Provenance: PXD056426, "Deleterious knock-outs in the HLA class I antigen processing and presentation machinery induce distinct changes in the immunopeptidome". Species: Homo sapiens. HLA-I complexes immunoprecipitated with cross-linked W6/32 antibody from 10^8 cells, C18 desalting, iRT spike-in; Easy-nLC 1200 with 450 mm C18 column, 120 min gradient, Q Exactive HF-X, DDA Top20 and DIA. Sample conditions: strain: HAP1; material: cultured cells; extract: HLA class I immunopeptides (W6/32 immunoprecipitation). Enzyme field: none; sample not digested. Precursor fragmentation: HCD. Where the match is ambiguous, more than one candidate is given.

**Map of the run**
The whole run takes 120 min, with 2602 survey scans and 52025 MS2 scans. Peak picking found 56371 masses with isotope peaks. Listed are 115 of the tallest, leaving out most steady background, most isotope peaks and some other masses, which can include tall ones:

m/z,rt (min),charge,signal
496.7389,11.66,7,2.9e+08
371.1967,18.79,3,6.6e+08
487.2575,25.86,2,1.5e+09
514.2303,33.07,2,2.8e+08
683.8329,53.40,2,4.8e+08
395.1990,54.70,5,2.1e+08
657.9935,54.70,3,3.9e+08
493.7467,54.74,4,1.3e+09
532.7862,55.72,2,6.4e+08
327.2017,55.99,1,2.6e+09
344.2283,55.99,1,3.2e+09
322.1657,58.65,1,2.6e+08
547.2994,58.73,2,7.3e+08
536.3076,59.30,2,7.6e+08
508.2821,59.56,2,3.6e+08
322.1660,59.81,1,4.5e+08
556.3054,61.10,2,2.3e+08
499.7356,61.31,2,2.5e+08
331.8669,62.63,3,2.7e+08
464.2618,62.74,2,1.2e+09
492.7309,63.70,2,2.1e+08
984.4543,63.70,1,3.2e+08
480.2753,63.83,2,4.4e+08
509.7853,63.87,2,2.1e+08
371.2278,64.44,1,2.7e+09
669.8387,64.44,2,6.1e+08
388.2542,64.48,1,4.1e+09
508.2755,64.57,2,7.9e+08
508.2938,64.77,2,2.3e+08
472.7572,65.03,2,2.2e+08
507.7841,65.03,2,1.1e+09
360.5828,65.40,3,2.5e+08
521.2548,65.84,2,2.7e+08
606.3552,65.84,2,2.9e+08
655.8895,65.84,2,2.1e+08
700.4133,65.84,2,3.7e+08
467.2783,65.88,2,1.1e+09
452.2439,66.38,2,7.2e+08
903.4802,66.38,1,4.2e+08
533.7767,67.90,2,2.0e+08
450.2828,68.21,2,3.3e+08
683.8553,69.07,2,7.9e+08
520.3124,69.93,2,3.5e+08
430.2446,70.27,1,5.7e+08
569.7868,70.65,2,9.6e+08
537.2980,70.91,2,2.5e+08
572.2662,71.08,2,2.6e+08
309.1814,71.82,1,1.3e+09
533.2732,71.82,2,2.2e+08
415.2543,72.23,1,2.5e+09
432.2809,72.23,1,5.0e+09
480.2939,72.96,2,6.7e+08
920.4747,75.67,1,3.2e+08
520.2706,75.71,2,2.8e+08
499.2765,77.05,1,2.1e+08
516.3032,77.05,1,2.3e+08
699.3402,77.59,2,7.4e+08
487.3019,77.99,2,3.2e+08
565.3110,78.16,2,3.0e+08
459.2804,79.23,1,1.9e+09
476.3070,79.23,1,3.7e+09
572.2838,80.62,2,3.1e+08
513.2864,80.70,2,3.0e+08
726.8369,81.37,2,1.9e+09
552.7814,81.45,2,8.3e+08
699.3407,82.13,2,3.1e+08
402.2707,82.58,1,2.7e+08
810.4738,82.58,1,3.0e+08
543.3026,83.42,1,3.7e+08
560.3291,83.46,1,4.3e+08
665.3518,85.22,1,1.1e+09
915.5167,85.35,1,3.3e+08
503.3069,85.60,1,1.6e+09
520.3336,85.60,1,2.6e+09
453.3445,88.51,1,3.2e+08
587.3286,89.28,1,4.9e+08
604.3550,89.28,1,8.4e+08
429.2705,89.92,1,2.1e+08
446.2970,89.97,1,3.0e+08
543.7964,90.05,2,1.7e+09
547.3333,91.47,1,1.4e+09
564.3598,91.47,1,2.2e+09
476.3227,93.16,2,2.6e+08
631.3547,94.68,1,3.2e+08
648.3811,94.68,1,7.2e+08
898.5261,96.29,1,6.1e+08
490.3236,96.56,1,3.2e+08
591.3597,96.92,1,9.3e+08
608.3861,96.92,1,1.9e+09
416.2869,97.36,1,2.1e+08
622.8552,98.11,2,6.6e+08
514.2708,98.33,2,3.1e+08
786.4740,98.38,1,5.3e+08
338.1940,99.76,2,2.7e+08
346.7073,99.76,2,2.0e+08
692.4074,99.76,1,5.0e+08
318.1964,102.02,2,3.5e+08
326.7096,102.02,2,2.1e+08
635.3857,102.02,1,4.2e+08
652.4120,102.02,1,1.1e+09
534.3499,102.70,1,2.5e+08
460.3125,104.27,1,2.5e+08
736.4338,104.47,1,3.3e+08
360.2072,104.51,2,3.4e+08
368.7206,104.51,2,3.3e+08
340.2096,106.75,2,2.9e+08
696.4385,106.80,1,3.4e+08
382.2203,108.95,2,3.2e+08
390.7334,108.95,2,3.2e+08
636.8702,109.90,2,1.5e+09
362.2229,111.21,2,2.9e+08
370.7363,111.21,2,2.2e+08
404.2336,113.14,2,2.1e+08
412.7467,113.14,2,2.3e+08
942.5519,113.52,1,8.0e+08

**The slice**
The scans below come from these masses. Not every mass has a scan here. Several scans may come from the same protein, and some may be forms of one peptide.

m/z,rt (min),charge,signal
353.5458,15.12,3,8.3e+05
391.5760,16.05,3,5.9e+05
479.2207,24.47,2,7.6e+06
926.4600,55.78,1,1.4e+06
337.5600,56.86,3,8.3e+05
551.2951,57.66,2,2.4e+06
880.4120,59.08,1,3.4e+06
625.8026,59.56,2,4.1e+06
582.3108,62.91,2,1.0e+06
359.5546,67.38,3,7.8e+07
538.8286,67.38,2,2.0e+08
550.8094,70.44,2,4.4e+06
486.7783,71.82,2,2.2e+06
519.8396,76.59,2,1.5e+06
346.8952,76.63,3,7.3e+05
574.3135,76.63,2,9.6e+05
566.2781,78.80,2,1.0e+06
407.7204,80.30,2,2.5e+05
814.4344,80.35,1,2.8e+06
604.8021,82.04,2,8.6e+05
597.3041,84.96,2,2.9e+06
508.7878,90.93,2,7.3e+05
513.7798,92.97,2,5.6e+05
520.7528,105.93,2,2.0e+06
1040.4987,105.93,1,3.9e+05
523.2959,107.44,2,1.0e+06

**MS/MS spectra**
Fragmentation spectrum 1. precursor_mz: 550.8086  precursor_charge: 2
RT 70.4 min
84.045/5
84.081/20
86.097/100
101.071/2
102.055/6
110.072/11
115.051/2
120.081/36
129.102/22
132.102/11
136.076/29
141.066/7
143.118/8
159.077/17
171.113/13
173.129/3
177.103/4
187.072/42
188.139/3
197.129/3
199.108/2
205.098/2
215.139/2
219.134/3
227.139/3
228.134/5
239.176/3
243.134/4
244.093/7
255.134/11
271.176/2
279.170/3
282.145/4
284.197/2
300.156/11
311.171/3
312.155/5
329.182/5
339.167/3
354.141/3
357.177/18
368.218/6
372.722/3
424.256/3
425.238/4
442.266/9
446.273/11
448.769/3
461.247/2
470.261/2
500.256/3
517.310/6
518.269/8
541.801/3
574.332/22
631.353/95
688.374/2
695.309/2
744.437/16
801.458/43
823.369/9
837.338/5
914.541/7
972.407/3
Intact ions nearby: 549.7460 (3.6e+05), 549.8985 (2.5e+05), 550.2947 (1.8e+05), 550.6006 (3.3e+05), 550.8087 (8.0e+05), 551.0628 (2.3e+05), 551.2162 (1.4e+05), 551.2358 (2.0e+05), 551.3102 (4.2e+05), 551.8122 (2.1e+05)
Identified fragments: 132.102: y1, 446.273: y4, 517.310: y5, 574.332: y6, 631.353: y7, 744.437: y8, 372.722: y8++, 801.458: y9, 914.541: y10, 187.072: b2, 300.156: b3, 357.177: b4, 470.261: b5, 271.176: y2-NH3, 448.769: y10-H2O++, 282.145: b3-H2O, 339.167: b4-H2O, 159.077: a2, 329.182: a4, 442.266: a5, 541.801: p-H2O++, 115.051: internal GG, 143.118: internal LG-CO, 171.113: internal LG, 215.139: internal EL-CO, 228.134: internal GLG, 243.134: internal EL, 284.197: internal LGL, 84.045: imm(E-H2O), 86.097: imm(L/I), 102.055: imm(E)
Candidate: GELGLGGAGTRL
Assignment confidence: near certain, 99%
Other contenders: none close
Protein: Nuclear protein AMMECR1 (AMMECR1, Q9Y4X0)

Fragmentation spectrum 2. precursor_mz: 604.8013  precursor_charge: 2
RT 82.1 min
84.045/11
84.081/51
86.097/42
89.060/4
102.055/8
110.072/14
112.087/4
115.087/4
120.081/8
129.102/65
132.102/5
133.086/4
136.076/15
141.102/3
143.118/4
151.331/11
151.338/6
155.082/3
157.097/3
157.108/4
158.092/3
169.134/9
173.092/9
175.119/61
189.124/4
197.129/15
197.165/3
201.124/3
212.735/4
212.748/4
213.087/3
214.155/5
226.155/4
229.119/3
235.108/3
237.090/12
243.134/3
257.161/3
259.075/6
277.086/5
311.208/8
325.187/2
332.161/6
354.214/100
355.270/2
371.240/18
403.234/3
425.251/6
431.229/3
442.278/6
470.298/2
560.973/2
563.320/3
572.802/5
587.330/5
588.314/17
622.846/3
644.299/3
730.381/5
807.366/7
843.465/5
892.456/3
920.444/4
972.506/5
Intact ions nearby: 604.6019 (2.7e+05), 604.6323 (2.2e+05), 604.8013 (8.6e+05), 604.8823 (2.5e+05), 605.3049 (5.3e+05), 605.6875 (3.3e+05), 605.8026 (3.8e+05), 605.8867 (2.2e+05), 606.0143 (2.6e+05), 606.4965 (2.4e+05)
Identified fragments: 237.090: y2, 355.270: b3, 470.298: b4, 730.381: b6, 843.465: b7, 972.506: b8, 173.092: y2-CH4SO, 572.802: p-CH4SO++, 84.045: imm(E-H2O), 84.081: imm(K-NH3), 86.097: imm(L/I), 102.055: imm(E)
Candidate: KLLDMELEM(+15.99)A
Assignment confidence: very likely, 90%
Other contenders: none close
Protein: Fumarylacetoacetase (FAH, P16930)

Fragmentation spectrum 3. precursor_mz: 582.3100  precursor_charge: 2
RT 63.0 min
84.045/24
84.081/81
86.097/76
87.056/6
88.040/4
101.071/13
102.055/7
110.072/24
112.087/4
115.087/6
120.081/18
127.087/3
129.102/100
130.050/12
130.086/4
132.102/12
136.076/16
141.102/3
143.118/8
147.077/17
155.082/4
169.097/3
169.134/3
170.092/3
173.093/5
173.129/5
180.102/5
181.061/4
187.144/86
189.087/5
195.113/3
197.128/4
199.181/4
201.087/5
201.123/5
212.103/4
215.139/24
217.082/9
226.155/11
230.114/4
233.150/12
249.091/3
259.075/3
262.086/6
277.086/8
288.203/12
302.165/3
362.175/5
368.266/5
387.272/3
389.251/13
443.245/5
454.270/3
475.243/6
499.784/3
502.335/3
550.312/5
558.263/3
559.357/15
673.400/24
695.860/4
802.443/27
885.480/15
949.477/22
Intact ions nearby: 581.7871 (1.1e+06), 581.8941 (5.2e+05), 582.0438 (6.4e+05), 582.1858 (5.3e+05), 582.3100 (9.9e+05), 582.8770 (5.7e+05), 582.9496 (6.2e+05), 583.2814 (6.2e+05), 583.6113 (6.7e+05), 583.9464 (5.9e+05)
Identified fragments: 132.102: y1, 288.203: y2, 389.251: y3, 502.335: y4, 559.357: y5, 673.400: y6, 802.443: y7, 949.477: y8, 475.243: y8++, 215.139: b2, 362.175: b3, 885.480: y8-CH4SO, 443.245: y8-CH4SO++, 197.128: b2-H2O, 187.144: a2, 550.312: p-CH4SO++, 84.045: imm(E-H2O), 86.097: imm(L/I), 87.056: imm(N), 102.055: imm(E), 112.087: imm(R-NH3)
Candidate: TLM(+15.99)ENGITRL
Assignment confidence: near certain, 99%
Other contenders: none close
Protein: Phosphoinositide 3-kinase regulatory subunit 4 (PIK3R4, Q99570)

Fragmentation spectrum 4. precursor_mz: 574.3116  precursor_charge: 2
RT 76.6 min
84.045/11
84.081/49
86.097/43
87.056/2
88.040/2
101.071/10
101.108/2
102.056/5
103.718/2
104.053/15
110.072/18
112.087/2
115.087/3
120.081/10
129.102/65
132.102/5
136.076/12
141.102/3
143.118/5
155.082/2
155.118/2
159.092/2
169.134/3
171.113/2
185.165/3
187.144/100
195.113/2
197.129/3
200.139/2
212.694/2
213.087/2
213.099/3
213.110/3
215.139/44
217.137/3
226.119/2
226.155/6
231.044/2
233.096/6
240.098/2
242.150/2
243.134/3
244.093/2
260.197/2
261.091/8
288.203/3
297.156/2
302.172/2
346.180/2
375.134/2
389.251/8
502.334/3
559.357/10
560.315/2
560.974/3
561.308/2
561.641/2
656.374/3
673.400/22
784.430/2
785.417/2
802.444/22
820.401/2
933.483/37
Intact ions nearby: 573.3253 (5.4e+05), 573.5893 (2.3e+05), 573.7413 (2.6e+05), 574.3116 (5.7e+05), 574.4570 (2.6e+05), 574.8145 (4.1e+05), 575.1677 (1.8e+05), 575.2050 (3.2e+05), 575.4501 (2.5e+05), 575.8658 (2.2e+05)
Relative to scan 3, the neutral mass is about 16.00 Da lighter. The peaks in common include that scan's b2, y1, y2, y3, y4, y5, y6 and y7. Shifted by that mass: that scan's b3 to 346.180, y8 to 933.483.
Identified fragments: 132.102: y1, 288.203: y2, 389.251: y3, 502.334: y4, 559.357: y5, 673.400: y6, 802.444: y7, 933.483: y8, 215.139: b2, 346.180: b3, 656.374: y6-NH3, 784.430: y7-H2O, 785.417: y7-NH3, 197.129: b2-H2O, 187.144: a2, 143.118: internal GI-CO, 171.113: internal GI, 233.096: internal ME-CO, 244.093: internal EN, 261.091: internal ME, 375.134: internal MEN, 84.045: imm(E-H2O), 86.097: imm(L/I), 87.056: imm(N), 102.056: imm(E), 104.053: imm(M), 112.087: imm(R-NH3)
Candidate: TLMENGITRL
Assignment confidence: near certain, 99%
Other contenders: none close
Protein: Phosphoinositide 3-kinase regulatory subunit 4 (PIK3R4, Q99570)

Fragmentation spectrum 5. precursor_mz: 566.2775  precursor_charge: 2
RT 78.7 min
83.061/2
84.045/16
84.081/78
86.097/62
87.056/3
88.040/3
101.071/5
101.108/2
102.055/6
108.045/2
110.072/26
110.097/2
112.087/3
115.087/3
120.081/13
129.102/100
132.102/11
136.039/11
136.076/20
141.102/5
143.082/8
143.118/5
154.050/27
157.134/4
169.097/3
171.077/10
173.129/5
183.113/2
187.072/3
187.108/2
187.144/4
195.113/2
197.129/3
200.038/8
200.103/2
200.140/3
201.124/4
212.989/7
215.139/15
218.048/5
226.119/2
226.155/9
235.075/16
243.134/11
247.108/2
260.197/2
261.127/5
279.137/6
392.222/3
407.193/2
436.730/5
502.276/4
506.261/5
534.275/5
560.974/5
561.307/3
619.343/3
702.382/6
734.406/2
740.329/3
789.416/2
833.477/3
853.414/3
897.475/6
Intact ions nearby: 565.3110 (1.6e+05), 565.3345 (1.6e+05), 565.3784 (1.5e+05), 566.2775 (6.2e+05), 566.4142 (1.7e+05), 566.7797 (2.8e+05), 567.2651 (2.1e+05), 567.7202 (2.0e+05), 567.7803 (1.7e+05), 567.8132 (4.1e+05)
Identified fragments: no assignments
Candidate: unassigned

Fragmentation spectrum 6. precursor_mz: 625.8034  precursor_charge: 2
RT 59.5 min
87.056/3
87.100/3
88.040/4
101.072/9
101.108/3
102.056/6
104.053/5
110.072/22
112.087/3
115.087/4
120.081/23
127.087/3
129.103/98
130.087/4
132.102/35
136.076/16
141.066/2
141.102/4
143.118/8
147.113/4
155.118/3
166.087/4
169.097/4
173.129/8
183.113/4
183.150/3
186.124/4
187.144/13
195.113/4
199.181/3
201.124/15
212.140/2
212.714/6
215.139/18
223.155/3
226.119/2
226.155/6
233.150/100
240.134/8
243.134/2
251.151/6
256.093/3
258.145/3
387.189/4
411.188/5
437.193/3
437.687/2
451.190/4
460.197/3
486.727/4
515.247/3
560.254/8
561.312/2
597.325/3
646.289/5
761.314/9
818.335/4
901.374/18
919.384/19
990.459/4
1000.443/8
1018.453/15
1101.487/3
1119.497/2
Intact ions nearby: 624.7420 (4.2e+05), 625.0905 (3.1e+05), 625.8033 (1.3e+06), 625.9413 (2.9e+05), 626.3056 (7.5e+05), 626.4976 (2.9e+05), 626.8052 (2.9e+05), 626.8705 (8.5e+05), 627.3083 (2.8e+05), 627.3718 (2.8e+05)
Identified fragments: 132.102: y1, 233.150: y2, 258.145: b2, 387.189: b3, 515.247: b4, 646.289: b5, 761.314: b6, 818.335: b7, 919.384: b8, 460.197: b8++, 1018.453: b9, 1119.497: b10, 560.254: b10++, 215.139: y2-H2O, 240.134: b2-H2O, 901.374: b8-H2O, 451.190: b8-H2O++, 1000.443: b9-H2O, 1101.487: b10-H2O, 101.108: a1, 990.459: a9, 173.129: internal TV-CO, 183.113: internal TV-H2O, 201.124: internal TV, 88.040: imm(D), 101.072: imm(Q), 102.056: imm(E), 104.053: imm(M)
Candidate: KEEQMDGTVTL
Assignment confidence: near certain, 99%
Other contenders: none close
Protein: DNA damage-binding protein 1 (DDB1, Q16531)

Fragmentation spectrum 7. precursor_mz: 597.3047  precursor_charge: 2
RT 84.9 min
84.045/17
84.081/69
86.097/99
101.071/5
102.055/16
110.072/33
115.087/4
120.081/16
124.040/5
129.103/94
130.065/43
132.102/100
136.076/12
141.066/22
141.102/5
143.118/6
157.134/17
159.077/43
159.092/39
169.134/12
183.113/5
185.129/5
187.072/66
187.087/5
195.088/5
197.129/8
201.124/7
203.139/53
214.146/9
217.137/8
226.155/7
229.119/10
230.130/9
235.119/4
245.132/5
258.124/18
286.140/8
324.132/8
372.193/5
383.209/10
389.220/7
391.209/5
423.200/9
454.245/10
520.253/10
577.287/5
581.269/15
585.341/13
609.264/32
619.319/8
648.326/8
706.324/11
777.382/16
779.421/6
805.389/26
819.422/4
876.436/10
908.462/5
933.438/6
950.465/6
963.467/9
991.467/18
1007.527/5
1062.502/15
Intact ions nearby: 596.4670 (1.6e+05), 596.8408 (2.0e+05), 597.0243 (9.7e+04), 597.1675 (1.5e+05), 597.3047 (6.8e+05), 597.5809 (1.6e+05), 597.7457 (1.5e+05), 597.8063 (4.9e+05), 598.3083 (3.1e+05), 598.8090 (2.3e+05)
Identified fragments: 132.102: y1, 203.139: y2, 389.220: y3, 585.341: y5, 779.421: y7, 908.462: y8, 1007.527: y9, 187.072: b2, 286.140: b3, 609.264: b6, 706.324: b7, 805.389: b8, 991.467: b9, 1062.502: b10, 185.129: y2-H2O, 159.077: a2, 581.269: a6, 963.467: a9, 169.134: internal PV-CO, 195.088: internal GH, 197.129: internal PV, 201.124: internal EV-CO, 229.119: internal EV, 230.130: internal WA-CO, 235.119: internal HP, 258.124: internal WA, 324.132: internal EGH, 383.209: internal PVW, 391.209: internal GHPV, 423.200: internal VEGH, 454.245: internal PVWA, 84.045: imm(E-H2O), 86.097: imm(L/I), 102.055: imm(E), 110.072: imm(H), 159.092: imm(W)
Candidate: GEVEGHPVWAL
Assignment confidence: near certain, 99%
Other contenders: none close
Protein: Nuclear pore complex protein Nup93 (NUP93, Q8N1F7)

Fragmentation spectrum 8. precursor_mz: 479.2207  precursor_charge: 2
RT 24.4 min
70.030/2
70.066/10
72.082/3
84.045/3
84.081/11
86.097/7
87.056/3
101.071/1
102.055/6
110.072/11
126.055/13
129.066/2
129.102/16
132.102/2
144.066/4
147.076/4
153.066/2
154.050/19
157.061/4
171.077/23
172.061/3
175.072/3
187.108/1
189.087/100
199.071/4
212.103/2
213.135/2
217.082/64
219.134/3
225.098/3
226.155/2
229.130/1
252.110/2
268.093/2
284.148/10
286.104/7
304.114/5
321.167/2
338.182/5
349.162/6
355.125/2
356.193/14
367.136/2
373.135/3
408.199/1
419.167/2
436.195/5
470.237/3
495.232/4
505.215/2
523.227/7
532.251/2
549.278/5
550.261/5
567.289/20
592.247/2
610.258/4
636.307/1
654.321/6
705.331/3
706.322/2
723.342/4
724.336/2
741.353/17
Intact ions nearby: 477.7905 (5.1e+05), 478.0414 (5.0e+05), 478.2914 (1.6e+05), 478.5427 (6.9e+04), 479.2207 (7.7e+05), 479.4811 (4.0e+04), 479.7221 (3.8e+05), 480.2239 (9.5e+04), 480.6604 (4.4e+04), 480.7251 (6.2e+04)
Identified fragments: 132.102: y1, 219.134: y2, 356.193: y3, 470.237: y4, 567.289: y5, 284.148: y5++, 654.321: y6, 741.353: y7, 217.082: b2, 304.114: b3, 338.182: y3-H2O, 549.278: y5-H2O, 550.261: y5-NH3, 636.307: y6-H2O, 723.342: y7-H2O, 199.071: b2-H2O, 286.104: b3-H2O, 373.135: b4-H2O, 189.087: a2, 147.076: internal SS-CO, 157.061: internal SS-H2O, 175.072: internal SS, 212.103: internal PN, 225.098: internal HS, 252.110: internal NH, 349.162: internal PNH, 436.195: internal SPNH, 70.066: imm(P), 84.045: imm(E-H2O), 86.097: imm(L/I), 87.056: imm(N), 102.055: imm(E), 110.072: imm(H)
Candidate: SESSPNHSL
Assignment confidence: near certain, 99%
Other contenders: none close
Protein: Kinase D-interacting substrate of 220 kDa (KIDINS220, Q9ULH0)

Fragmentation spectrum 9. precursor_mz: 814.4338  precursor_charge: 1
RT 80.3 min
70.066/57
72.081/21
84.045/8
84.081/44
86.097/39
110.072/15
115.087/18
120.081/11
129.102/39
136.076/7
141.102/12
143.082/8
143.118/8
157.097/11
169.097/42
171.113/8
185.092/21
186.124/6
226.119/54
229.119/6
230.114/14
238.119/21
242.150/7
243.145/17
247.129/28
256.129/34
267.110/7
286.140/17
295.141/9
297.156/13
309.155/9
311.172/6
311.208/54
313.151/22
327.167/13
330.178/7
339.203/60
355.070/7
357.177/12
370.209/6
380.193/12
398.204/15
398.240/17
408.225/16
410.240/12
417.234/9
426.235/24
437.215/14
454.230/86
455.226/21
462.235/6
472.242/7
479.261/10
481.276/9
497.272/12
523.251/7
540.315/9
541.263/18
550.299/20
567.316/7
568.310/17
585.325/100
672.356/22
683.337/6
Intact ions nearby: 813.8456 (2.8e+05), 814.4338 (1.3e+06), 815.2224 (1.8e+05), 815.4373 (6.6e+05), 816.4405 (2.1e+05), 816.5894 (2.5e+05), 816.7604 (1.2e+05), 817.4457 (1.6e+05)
Identified fragments: 247.129: y2, 417.234: y4, 585.325: y6, 672.356: y7, 143.082: b2, 230.114: b3, 327.167: b4, 398.204: b5, 455.226: b6, 568.310: b7, 683.337: b8, 229.119: y2-H2O, 567.316: y6-H2O, 309.155: b4-H2O, 380.193: b5-H2O, 437.215: b6-H2O, 550.299: b7-H2O, 115.087: a2, 370.209: a5, 540.315: a7, 226.119: internal PAG, 238.119: internal ASP-H2O, 242.150: internal AGL, 256.129: internal ASP, 286.140: internal GLD, 313.151: internal SPAG, 339.203: internal PAGL, 357.177: internal AGLD, 454.230: internal PAGLD, 70.066: imm(P), 86.097: imm(L/I)
Candidate: AASPAGLDL
Assignment confidence: near certain, 99%
Other contenders: none close
Protein: Zinc finger and BTB domain-containing protein 7B (ZBTB7B, O15156)

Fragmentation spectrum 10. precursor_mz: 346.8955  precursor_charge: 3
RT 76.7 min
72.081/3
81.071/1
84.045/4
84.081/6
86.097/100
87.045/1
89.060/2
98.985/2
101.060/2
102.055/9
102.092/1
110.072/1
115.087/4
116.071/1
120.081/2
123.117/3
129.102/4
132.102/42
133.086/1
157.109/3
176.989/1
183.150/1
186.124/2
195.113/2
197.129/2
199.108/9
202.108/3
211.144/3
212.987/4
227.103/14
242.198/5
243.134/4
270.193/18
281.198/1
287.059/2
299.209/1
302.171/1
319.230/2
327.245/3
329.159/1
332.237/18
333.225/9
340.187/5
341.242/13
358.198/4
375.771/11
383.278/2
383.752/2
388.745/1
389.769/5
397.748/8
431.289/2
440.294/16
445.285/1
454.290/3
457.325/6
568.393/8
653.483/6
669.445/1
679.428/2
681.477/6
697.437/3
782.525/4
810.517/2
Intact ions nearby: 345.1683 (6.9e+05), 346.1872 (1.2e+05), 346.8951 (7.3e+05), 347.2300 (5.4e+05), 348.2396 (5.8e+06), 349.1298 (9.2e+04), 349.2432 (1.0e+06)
Identified fragments: 132.102: y1, 358.198: y3, 270.193: b2, 383.278: b3, 440.294: b4, 568.393: b5, 681.477: b6, 341.242: b6++, 389.769: b7++, 454.290: b8++, 243.134: y2-H2O, 340.187: y3-H2O, 332.237: b6-H2O++, 445.285: b8-H2O++, 242.198: a2, 653.483: a6, 183.150: internal LP-CO, 186.124: internal GK, 199.108: internal PE-CO, 211.144: internal LP, 227.103: internal PE, 299.209: internal LGK, 84.045: imm(E-H2O), 84.081: imm(K-NH3), 86.097: imm(L/I), 102.055: imm(E)
Candidate: RLLGKLPEL
Assignment confidence: near certain, 99%
Other contenders: none close
Protein: Nuclear receptor subfamily 4immunitygroup A member 1 (NR4A1, P22736)

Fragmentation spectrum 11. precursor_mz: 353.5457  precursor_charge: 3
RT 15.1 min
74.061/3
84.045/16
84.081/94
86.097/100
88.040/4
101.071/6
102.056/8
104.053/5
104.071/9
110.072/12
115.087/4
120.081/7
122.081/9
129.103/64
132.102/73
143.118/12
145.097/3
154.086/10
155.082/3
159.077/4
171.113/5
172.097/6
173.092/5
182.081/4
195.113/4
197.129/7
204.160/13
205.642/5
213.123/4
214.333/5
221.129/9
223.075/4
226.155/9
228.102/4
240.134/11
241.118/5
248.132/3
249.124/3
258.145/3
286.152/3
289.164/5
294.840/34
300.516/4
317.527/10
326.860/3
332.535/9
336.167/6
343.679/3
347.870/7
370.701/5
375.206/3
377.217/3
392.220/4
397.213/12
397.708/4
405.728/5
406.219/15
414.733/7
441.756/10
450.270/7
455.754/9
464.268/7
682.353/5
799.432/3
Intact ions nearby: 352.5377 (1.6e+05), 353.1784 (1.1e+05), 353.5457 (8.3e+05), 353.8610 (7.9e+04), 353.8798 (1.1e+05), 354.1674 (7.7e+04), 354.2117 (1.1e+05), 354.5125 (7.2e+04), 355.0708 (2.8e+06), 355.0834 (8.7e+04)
Identified fragments: 132.102: y1, 258.145: b2, 414.733: b7++, 464.268: b8++, 240.134: b2-H2O, 241.118: b2-NH3, 370.701: b6-NH3++, 405.728: b7-H2O++, 406.219: b7-NH3++, 455.754: b8-NH3++, 347.870: p-NH3+++, 84.045: imm(E-H2O), 84.081: imm(K-NH3), 86.097: imm(L/I), 88.040: imm(D), 101.071: imm(Q), 102.056: imm(E)
Candidate: KEKQDKAVL
Assignment confidence: very likely, 90%
Other contenders: none close
Protein: Signal-induced proliferation-associated 1-like protein 2 (SIPA1L2, Q9P2F8)

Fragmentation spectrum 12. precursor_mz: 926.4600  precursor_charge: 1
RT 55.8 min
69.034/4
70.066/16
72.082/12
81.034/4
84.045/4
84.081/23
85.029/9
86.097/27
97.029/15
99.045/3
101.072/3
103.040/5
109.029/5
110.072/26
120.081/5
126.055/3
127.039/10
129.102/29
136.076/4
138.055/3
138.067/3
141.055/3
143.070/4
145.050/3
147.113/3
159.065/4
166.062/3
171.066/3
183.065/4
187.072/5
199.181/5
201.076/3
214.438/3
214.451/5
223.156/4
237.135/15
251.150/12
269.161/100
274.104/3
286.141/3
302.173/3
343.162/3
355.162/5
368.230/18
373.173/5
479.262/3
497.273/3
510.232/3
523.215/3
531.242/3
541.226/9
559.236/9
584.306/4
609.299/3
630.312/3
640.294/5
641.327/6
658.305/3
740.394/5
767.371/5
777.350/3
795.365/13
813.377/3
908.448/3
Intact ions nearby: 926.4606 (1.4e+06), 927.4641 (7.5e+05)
Identified fragments: 269.161: y2, 368.230: y3, 497.273: y4, 584.306: y5, 641.327: y6, 740.394: y7, 187.072: b2, 286.141: b3, 343.162: b4, 559.236: b6, 658.305: b7, 795.365: b8, 251.150: y2-H2O, 479.262: y4-H2O, 541.226: b6-H2O, 640.294: b7-H2O, 777.350: b8-H2O, 531.242: a6, 630.312: a7, 767.371: a8, 908.448: p-H2O, 237.135: internal VH, 274.104: internal GSE, 373.173: internal EVGS, 72.082: imm(V), 84.045: imm(E-H2O), 86.097: imm(L/I), 110.072: imm(H)
Candidate: GEVGSEVHL
Assignment confidence: near certain, 99%
Other contenders: none close
Protein: Claspin (CLSPN, Q9HAW4)

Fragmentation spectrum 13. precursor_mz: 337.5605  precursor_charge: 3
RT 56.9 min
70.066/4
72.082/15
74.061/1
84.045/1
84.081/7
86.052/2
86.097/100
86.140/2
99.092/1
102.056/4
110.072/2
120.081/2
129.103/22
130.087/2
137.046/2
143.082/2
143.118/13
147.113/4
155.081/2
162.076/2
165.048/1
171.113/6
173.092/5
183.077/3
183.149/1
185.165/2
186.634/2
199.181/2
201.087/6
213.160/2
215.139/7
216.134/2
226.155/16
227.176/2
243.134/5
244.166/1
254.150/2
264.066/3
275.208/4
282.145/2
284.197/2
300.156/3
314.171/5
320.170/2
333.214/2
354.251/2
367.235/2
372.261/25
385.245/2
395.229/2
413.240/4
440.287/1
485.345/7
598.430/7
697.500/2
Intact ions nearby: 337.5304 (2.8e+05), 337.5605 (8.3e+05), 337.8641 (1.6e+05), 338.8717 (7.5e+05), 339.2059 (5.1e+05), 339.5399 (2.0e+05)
Identified fragments: 147.113: y1, 74.061: y1++, 275.208: y2, 372.261: y3, 186.634: y3++, 485.345: y4, 598.430: y5, 201.087: b2, 300.156: b3, 413.240: b4, 129.103: y1-H2O, 130.087: y1-NH3, 354.251: y3-H2O, 183.077: b2-H2O, 282.145: b3-H2O, 395.229: b4-H2O, 173.092: a2, 385.245: a4, 185.165: internal VI-CO, 199.181: internal II-CO, 213.160: internal VI, 226.155: internal PK, 227.176: internal II, 70.066: imm(P), 72.082: imm(V), 84.045: imm(E-H2O), 84.081: imm(K-NH3), 86.097: imm(L/I), 102.056: imm(E)
Candidate: AEVIILPKK
Assignment confidence: near certain, 99%
Other contenders: none close
Protein: H/ACA ribonucleoprotein complex subunit DKC1 (DKC1, O60832)

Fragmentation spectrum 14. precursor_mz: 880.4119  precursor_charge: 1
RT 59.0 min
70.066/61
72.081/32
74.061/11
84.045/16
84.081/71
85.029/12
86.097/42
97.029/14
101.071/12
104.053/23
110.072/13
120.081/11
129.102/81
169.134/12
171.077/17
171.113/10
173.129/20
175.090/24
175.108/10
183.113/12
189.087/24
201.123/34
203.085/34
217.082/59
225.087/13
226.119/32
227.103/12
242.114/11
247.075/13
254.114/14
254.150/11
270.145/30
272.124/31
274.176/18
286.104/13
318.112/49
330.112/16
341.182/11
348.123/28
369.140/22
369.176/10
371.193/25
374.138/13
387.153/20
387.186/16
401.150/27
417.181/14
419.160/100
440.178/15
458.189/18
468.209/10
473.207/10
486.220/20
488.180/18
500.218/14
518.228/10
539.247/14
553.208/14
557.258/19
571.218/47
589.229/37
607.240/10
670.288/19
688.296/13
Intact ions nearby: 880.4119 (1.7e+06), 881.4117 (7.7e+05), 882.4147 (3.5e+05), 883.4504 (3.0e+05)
Identified fragments: 175.108: y2, 274.176: y3, 203.085: b2, 318.112: b3, 419.160: b4, 607.240: b6, 401.150: b4-H2O, 488.180: b5-H2O, 589.229: b6-H2O, 688.296: b7-H2O, 175.090: a2, 330.112: internal MDT-H2O, 348.123: internal MDT, 72.081: imm(V), 74.061: imm(T), 104.053: imm(M)
Candidate: AMDTSTVGV
Assignment confidence: near certain, 99%
Other contenders: none close
Protein: Protein transport protein Sec31A (SEC31A, O94979)

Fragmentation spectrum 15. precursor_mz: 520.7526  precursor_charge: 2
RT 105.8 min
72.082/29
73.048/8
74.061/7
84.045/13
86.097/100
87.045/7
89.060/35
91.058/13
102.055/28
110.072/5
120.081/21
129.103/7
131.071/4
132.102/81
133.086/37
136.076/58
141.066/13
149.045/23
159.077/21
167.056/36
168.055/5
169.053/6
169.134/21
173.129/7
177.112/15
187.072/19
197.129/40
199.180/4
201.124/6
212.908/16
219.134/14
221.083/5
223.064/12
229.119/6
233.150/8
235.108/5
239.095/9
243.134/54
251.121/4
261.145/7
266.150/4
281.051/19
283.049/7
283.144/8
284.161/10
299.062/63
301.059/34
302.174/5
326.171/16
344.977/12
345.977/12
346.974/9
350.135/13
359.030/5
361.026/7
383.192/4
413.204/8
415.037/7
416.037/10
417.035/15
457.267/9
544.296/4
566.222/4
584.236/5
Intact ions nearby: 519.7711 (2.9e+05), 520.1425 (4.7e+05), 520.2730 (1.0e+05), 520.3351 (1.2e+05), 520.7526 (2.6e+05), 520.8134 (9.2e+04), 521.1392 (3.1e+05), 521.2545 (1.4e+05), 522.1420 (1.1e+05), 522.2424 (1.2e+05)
Identified fragments: 132.102: y1, 261.145: y2, 457.267: y4, 544.296: y5, 187.072: b2, 350.135: b3, 584.236: b5, 243.134: y2-H2O, 566.222: b5-H2O, 159.077: a2, 266.150: internal SPV-H2O, 284.161: internal SPV, 326.171: internal PVE, 413.204: internal SPVE, 72.082: imm(V), 84.045: imm(E-H2O), 86.097: imm(L/I), 102.055: imm(E), 120.081: imm(F), 136.076: imm(Y)
Candidate: GEYFSPVEL
Assignment confidence: near certain, 99%
Other contenders: none close
Protein: Ataxin-3-like protein (ATXN3L, Q9H3M9) (or a close relative)

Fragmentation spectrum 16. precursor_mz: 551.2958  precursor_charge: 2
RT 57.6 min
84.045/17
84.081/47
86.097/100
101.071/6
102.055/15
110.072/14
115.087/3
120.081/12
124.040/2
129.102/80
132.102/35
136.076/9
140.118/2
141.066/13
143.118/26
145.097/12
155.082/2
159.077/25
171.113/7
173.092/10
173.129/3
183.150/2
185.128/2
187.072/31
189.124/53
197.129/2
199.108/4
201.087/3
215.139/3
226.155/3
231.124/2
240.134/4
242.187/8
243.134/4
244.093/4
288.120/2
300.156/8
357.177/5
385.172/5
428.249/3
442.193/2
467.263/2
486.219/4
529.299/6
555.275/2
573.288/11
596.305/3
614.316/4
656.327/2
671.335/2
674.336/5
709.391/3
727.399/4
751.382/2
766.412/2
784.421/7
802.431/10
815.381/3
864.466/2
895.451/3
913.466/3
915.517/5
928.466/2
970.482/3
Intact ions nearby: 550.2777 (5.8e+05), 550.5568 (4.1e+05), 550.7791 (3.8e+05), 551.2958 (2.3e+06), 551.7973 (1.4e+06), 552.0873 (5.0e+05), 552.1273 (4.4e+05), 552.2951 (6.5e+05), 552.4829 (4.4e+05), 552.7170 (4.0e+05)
Identified fragments: 132.102: y1, 189.124: y2, 573.288: y6, 674.336: y7, 802.431: y8, 915.517: y9, 187.072: b2, 300.156: b3, 428.249: b4, 529.299: b5, 727.399: b7, 784.421: b8, 913.466: b9, 970.482: b10, 171.113: y2-H2O, 357.177: y4-H2O, 555.275: y6-H2O, 656.327: y7-H2O, 709.391: b7-H2O, 766.412: b8-H2O, 895.451: b9-H2O, 159.077: a2, 199.108: internal TP, 215.139: internal EI-CO, 242.187: internal IK, 243.134: internal EI, 244.093: internal GEG, 288.120: internal TGE, 385.172: internal PTGE, 442.193: internal PTGEG, 84.045: imm(E-H2O), 84.081: imm(K-NH3), 86.097: imm(L/I), 102.055: imm(E)
Candidate: GEIKTPTGEGL
Assignment confidence: near certain, 99%
Other contenders: none close
Protein: Supervillin (SVIL, O95425)

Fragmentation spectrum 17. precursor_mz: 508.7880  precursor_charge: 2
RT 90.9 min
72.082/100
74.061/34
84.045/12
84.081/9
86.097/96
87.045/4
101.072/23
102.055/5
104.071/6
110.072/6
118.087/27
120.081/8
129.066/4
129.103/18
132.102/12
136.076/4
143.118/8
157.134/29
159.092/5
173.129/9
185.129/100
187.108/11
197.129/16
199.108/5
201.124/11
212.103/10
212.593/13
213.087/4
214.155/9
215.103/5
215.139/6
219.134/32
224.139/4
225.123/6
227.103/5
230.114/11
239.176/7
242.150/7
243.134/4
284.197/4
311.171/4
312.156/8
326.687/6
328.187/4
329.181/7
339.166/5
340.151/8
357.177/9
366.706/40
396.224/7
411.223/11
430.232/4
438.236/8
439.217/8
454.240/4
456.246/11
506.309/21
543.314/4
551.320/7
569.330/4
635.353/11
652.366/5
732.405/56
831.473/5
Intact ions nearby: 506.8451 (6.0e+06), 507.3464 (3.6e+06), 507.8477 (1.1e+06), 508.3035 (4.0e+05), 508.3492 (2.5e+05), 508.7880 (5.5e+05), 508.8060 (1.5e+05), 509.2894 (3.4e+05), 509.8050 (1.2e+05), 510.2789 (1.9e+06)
Identified fragments: 118.087: y1, 219.134: y2, 242.150: b2, 357.177: b3, 456.246: b4, 569.330: b5, 201.124: y2-H2O, 430.232: y4-H2O, 543.314: y5-H2O, 224.139: b2-H2O, 225.123: b2-NH3, 339.166: b3-H2O, 340.151: b3-NH3, 438.236: b4-H2O, 439.217: b4-NH3, 551.320: b5-H2O, 652.366: b6-H2O, 101.072: a1, 214.155: a2, 329.181: a3, 187.108: internal DV-CO, 197.129: internal LT-H2O, 212.103: internal TQ-H2O, 215.103: internal DV, 215.139: internal LT, 230.114: internal TQ, 328.187: internal LDV, 72.082: imm(V), 74.061: imm(T), 84.045: imm(Q-NH3), 86.097: imm(L/I)
Candidate: QLDVLTQTV
Assignment confidence: near certain, 99%
Other contenders: none close
Protein: POC1 centriolar protein homolog A (POC1A, Q8NBT0)

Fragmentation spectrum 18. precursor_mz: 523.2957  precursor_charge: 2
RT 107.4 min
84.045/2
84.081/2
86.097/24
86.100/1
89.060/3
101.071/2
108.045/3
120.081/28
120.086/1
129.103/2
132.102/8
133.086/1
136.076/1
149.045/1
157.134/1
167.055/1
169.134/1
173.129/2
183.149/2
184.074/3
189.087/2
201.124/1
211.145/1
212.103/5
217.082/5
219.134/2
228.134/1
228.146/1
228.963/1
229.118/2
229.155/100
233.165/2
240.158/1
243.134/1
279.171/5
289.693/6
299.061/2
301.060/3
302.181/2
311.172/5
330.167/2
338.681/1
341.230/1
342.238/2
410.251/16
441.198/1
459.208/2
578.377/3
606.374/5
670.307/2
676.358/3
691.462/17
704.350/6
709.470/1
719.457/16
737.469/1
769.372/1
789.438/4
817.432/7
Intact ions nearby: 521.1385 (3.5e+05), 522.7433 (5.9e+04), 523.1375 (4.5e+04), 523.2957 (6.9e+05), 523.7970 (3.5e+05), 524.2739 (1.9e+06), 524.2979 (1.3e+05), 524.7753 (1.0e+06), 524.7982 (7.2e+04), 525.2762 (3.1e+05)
Identified fragments: no assignments
Candidate: none found

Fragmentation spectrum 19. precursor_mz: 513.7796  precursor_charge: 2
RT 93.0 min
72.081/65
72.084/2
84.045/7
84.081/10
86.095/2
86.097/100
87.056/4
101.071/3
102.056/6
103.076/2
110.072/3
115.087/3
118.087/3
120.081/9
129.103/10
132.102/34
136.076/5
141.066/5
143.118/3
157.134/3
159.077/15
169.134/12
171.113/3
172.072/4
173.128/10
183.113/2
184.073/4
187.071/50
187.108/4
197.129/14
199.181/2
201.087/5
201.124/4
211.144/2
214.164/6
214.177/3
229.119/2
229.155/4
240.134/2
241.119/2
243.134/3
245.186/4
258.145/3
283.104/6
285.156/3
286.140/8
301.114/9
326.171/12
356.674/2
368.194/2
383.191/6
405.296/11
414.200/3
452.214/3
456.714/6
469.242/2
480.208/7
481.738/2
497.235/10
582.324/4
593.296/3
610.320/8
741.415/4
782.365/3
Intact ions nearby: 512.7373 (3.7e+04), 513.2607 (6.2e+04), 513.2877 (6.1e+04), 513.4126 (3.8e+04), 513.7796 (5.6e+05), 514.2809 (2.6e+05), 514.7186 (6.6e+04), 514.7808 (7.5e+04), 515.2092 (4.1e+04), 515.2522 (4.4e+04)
Identified fragments: 132.102: y1, 245.186: y2, 741.415: y7, 187.071: b2, 286.140: b3, 383.191: b4, 782.365: b8, 593.296: b6-H2O, 159.077: a2, 258.145: a3, 169.134: internal VP-CO, 172.072: internal GN, 197.129: internal VP, 201.124: internal EV-CO, 229.119: internal EV, 283.104: internal EGN-H2O, 285.156: internal GNL, 301.114: internal EGN, 326.171: internal EVP, 414.200: internal EGNL, 497.235: internal PVEGN, 610.320: internal PVEGNL, 72.081: imm(V), 84.045: imm(E-H2O), 86.097: imm(L/I), 87.056: imm(N), 102.056: imm(E)
Candidate: GEVPVEGNLL
Assignment confidence: very likely, 95%
Other contenders: none close
Protein: Supervillin (SVIL, O95425)

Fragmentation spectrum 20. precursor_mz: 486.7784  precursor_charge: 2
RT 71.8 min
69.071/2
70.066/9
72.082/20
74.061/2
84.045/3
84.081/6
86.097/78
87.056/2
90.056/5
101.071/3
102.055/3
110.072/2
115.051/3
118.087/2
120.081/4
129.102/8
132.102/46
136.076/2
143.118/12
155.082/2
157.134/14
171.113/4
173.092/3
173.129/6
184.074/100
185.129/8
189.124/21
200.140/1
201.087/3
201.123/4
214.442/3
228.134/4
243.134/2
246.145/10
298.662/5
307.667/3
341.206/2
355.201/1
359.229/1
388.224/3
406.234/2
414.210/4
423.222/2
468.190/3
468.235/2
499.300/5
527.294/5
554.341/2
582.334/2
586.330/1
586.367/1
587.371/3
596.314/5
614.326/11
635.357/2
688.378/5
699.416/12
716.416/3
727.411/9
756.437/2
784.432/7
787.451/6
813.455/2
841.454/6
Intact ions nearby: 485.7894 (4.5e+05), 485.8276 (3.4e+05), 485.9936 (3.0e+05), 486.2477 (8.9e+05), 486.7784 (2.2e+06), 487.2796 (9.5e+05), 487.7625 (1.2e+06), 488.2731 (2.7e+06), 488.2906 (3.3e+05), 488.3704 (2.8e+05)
Identified fragments: 132.102: y1, 189.124: y2, 246.145: y3, 359.229: y4, 414.210: b3, 527.294: b4, 614.326: b5, 307.667: b5++, 727.411: b6, 784.432: b7, 841.454: b8, 171.113: y2-H2O, 228.134: y3-H2O, 596.314: b5-H2O, 298.662: b5-H2O++, 355.201: b6-H2O++, 499.300: a4, 586.330: a5, 699.416: a6, 756.437: a7, 813.455: a8, 87.056: internal GG-CO, 115.051: internal GG, 173.129: internal IS-CO, 201.123: internal IS, 84.045: imm(E-H2O), 86.097: imm(L/I), 101.071: imm(Q), 102.055: imm(E)
Candidate: REQISIGGL
Assignment confidence: near certain, 99%
Other contenders: none close
Protein: Kinase D-interacting substrate of 220 kDa (KIDINS220, Q9ULH0)

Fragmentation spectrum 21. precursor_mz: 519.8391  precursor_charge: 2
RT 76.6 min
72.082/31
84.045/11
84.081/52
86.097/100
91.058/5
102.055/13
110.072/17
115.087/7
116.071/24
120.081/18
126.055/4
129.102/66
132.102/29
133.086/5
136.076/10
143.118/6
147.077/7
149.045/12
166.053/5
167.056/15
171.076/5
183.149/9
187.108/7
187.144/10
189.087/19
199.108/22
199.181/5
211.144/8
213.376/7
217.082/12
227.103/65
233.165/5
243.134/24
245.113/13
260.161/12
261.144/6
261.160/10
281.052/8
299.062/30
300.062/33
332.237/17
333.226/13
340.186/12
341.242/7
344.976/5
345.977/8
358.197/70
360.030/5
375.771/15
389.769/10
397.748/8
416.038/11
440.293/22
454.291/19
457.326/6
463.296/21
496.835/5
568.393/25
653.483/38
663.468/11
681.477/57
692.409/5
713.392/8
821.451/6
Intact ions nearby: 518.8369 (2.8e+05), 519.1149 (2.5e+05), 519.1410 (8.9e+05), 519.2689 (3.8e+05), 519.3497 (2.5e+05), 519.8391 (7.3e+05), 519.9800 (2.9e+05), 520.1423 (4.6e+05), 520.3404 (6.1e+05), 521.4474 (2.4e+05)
Same neutral mass as scan 10, at another charge and at about the same time. Shared peaks include that scan's b5, b6, b6++, b7++, b8++, y1 and y3.
Identified fragments: 132.102: y1, 261.144: y2, 358.197: y3, 568.393: b5, 681.477: b6, 341.242: b6++, 389.769: b7++, 454.291: b8++, 243.134: y2-H2O, 340.186: y3-H2O, 663.468: b6-H2O, 332.237: b6-H2O++, 653.483: a6, 84.045: imm(E-H2O), 84.081: imm(K-NH3), 86.097: imm(L/I), 102.055: imm(E)
Candidate: RLLGKLPEL
Assignment confidence: near certain, 99%
Other contenders: none close
Protein: Nuclear receptor subfamily 4immunitygroup A member 1 (NR4A1, P22736)

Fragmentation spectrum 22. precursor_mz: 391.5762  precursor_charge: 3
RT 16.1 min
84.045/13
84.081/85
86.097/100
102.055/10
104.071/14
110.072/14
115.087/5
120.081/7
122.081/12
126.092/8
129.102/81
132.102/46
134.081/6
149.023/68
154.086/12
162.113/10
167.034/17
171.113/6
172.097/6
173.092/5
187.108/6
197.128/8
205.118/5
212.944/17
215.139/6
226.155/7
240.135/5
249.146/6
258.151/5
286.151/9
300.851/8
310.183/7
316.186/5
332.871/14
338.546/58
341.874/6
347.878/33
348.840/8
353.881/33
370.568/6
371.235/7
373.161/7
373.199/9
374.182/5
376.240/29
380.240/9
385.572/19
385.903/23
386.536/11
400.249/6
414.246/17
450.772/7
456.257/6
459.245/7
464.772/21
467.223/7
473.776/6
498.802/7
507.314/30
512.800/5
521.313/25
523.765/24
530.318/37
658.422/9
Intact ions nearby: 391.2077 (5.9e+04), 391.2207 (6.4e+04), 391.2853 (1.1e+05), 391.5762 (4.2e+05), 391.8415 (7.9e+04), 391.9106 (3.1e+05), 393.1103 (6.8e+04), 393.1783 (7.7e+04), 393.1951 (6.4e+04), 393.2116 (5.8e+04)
Identified fragments: 132.102: y1, 658.422: y5, 380.240: y6++, 286.151: b2, 414.246: b3, 258.151: b4++, 400.249: b6++, 464.772: b7++, 521.313: b8++, 371.235: y6-H2O++, 249.146: b4-H2O++, 456.257: b7-NH3++, 512.800: b8-NH3++, 385.572: p-H2O+++, 385.903: p-NH3+++, 84.045: imm(E-H2O), 84.081: imm(K-NH3), 86.097: imm(L/I), 102.055: imm(E)
Candidate: REKTKRELL
Assignment confidence: near certain, 99%
Other contenders: none close
Protein: Enhancer of polycomb homolog 2 (EPC2, Q52LR7)

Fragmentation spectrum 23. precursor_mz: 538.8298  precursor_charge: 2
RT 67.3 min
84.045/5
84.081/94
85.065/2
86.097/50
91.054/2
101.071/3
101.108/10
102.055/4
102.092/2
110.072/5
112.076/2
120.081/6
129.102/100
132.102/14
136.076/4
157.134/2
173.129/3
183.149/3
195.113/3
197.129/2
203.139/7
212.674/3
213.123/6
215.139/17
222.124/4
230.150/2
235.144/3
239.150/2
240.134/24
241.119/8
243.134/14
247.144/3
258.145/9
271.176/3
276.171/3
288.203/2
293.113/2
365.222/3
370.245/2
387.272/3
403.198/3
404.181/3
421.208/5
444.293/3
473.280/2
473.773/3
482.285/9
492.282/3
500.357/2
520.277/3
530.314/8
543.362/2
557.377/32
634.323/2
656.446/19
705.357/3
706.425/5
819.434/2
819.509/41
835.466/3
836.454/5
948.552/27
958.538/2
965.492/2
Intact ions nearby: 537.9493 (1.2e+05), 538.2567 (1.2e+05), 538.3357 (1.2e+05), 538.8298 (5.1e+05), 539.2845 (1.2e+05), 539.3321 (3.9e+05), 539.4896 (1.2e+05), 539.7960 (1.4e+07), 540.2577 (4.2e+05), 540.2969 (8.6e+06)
Identified fragments: 132.102: y1, 288.203: y2, 387.272: y3, 500.357: y4, 557.377: y5, 656.446: y6, 819.509: y7, 948.552: y8, 258.145: b2, 421.208: b3, 520.277: b4, 473.280: b8++, 271.176: y2-NH3, 370.245: y3-NH3, 240.134: b2-H2O, 241.119: b2-NH3, 403.198: b3-H2O, 404.181: b3-NH3, 101.108: a1, 230.150: a2, 492.282: a4, 530.314: p-NH3++, 293.113: internal EY, 84.045: imm(E-H2O), 84.081: imm(K-NH3), 86.097: imm(L/I), 102.055: imm(E), 136.076: imm(Y)
Candidate: KEYVGIVRL
Assignment confidence: near certain, 99%
Other contenders: none close
Protein: H/ACA ribonucleoprotein complex subunit DKC1 (DKC1, O60832)

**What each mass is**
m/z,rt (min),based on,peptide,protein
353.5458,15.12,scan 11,KEKQDKAVL,SIPA1L2
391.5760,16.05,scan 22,REKTKRELL,EPC2
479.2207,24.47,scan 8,SESSPNHSL,KIDINS220
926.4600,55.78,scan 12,GEVGSEVHL,CLSPN
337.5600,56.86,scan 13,AEVIILPKK,DKC1
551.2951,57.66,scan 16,GEIKTPTGEGL,SVIL
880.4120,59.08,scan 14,AMDTSTVGV,SEC31A
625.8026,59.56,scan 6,KEEQMDGTVTL,DDB1
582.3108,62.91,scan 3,TLM(+15.99)ENGITRL,PIK3R4
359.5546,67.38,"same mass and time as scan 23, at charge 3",KEYVGIVRL,DKC1
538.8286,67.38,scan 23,KEYVGIVRL,DKC1
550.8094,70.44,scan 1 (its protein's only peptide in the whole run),GELGLGGAGTRL,AMMECR1 (rests on one peptide)
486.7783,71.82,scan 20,REQISIGGL,KIDINS220
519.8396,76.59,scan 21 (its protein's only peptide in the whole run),RLLGKLPEL,NR4A1 (rests on one peptide)
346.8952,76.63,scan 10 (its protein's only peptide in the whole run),RLLGKLPEL,NR4A1 (rests on one peptide)
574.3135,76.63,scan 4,TLMENGITRL,PIK3R4
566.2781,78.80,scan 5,unknown,-
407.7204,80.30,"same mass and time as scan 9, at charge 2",AASPAGLDL,ZBTB7B
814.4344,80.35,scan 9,AASPAGLDL,ZBTB7B
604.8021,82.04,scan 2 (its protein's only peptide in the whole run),KLLDMELEM(+15.99)A,FAH (rests on one peptide)
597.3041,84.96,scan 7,GEVEGHPVWAL,NUP93
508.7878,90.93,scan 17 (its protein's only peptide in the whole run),QLDVLTQTV,POC1A (rests on one peptide)
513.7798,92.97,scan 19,GEVPVEGNLL,SVIL
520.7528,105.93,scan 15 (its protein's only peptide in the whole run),GEYFSPVEL,ATXN3L (or a close relative) (rests on one peptide)
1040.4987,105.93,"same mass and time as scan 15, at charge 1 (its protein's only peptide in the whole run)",GEYFSPVEL,ATXN3L (or a close relative) (rests on one peptide)
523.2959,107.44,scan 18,unknown,-

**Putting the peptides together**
- Scans 8 and 20: 2 peptides of Kinase D-interacting substrate of 220 kDa (KIDINS220, Q9ULH0). These scans cover residues 1069-1077 and 1591-1599 of its 1771 residues.
- Scans 13 and 23: 2 peptides of H/ACA ribonucleoprotein complex subunit DKC1 (DKC1, O60832). These scans cover residues 4-12 and 151-159 of its 514 residues.
- Scans 16 and 19: 2 peptides of Supervillin (SVIL, O95425). These scans cover residues 1107-1117 and 1888-1897 of its 2214 residues.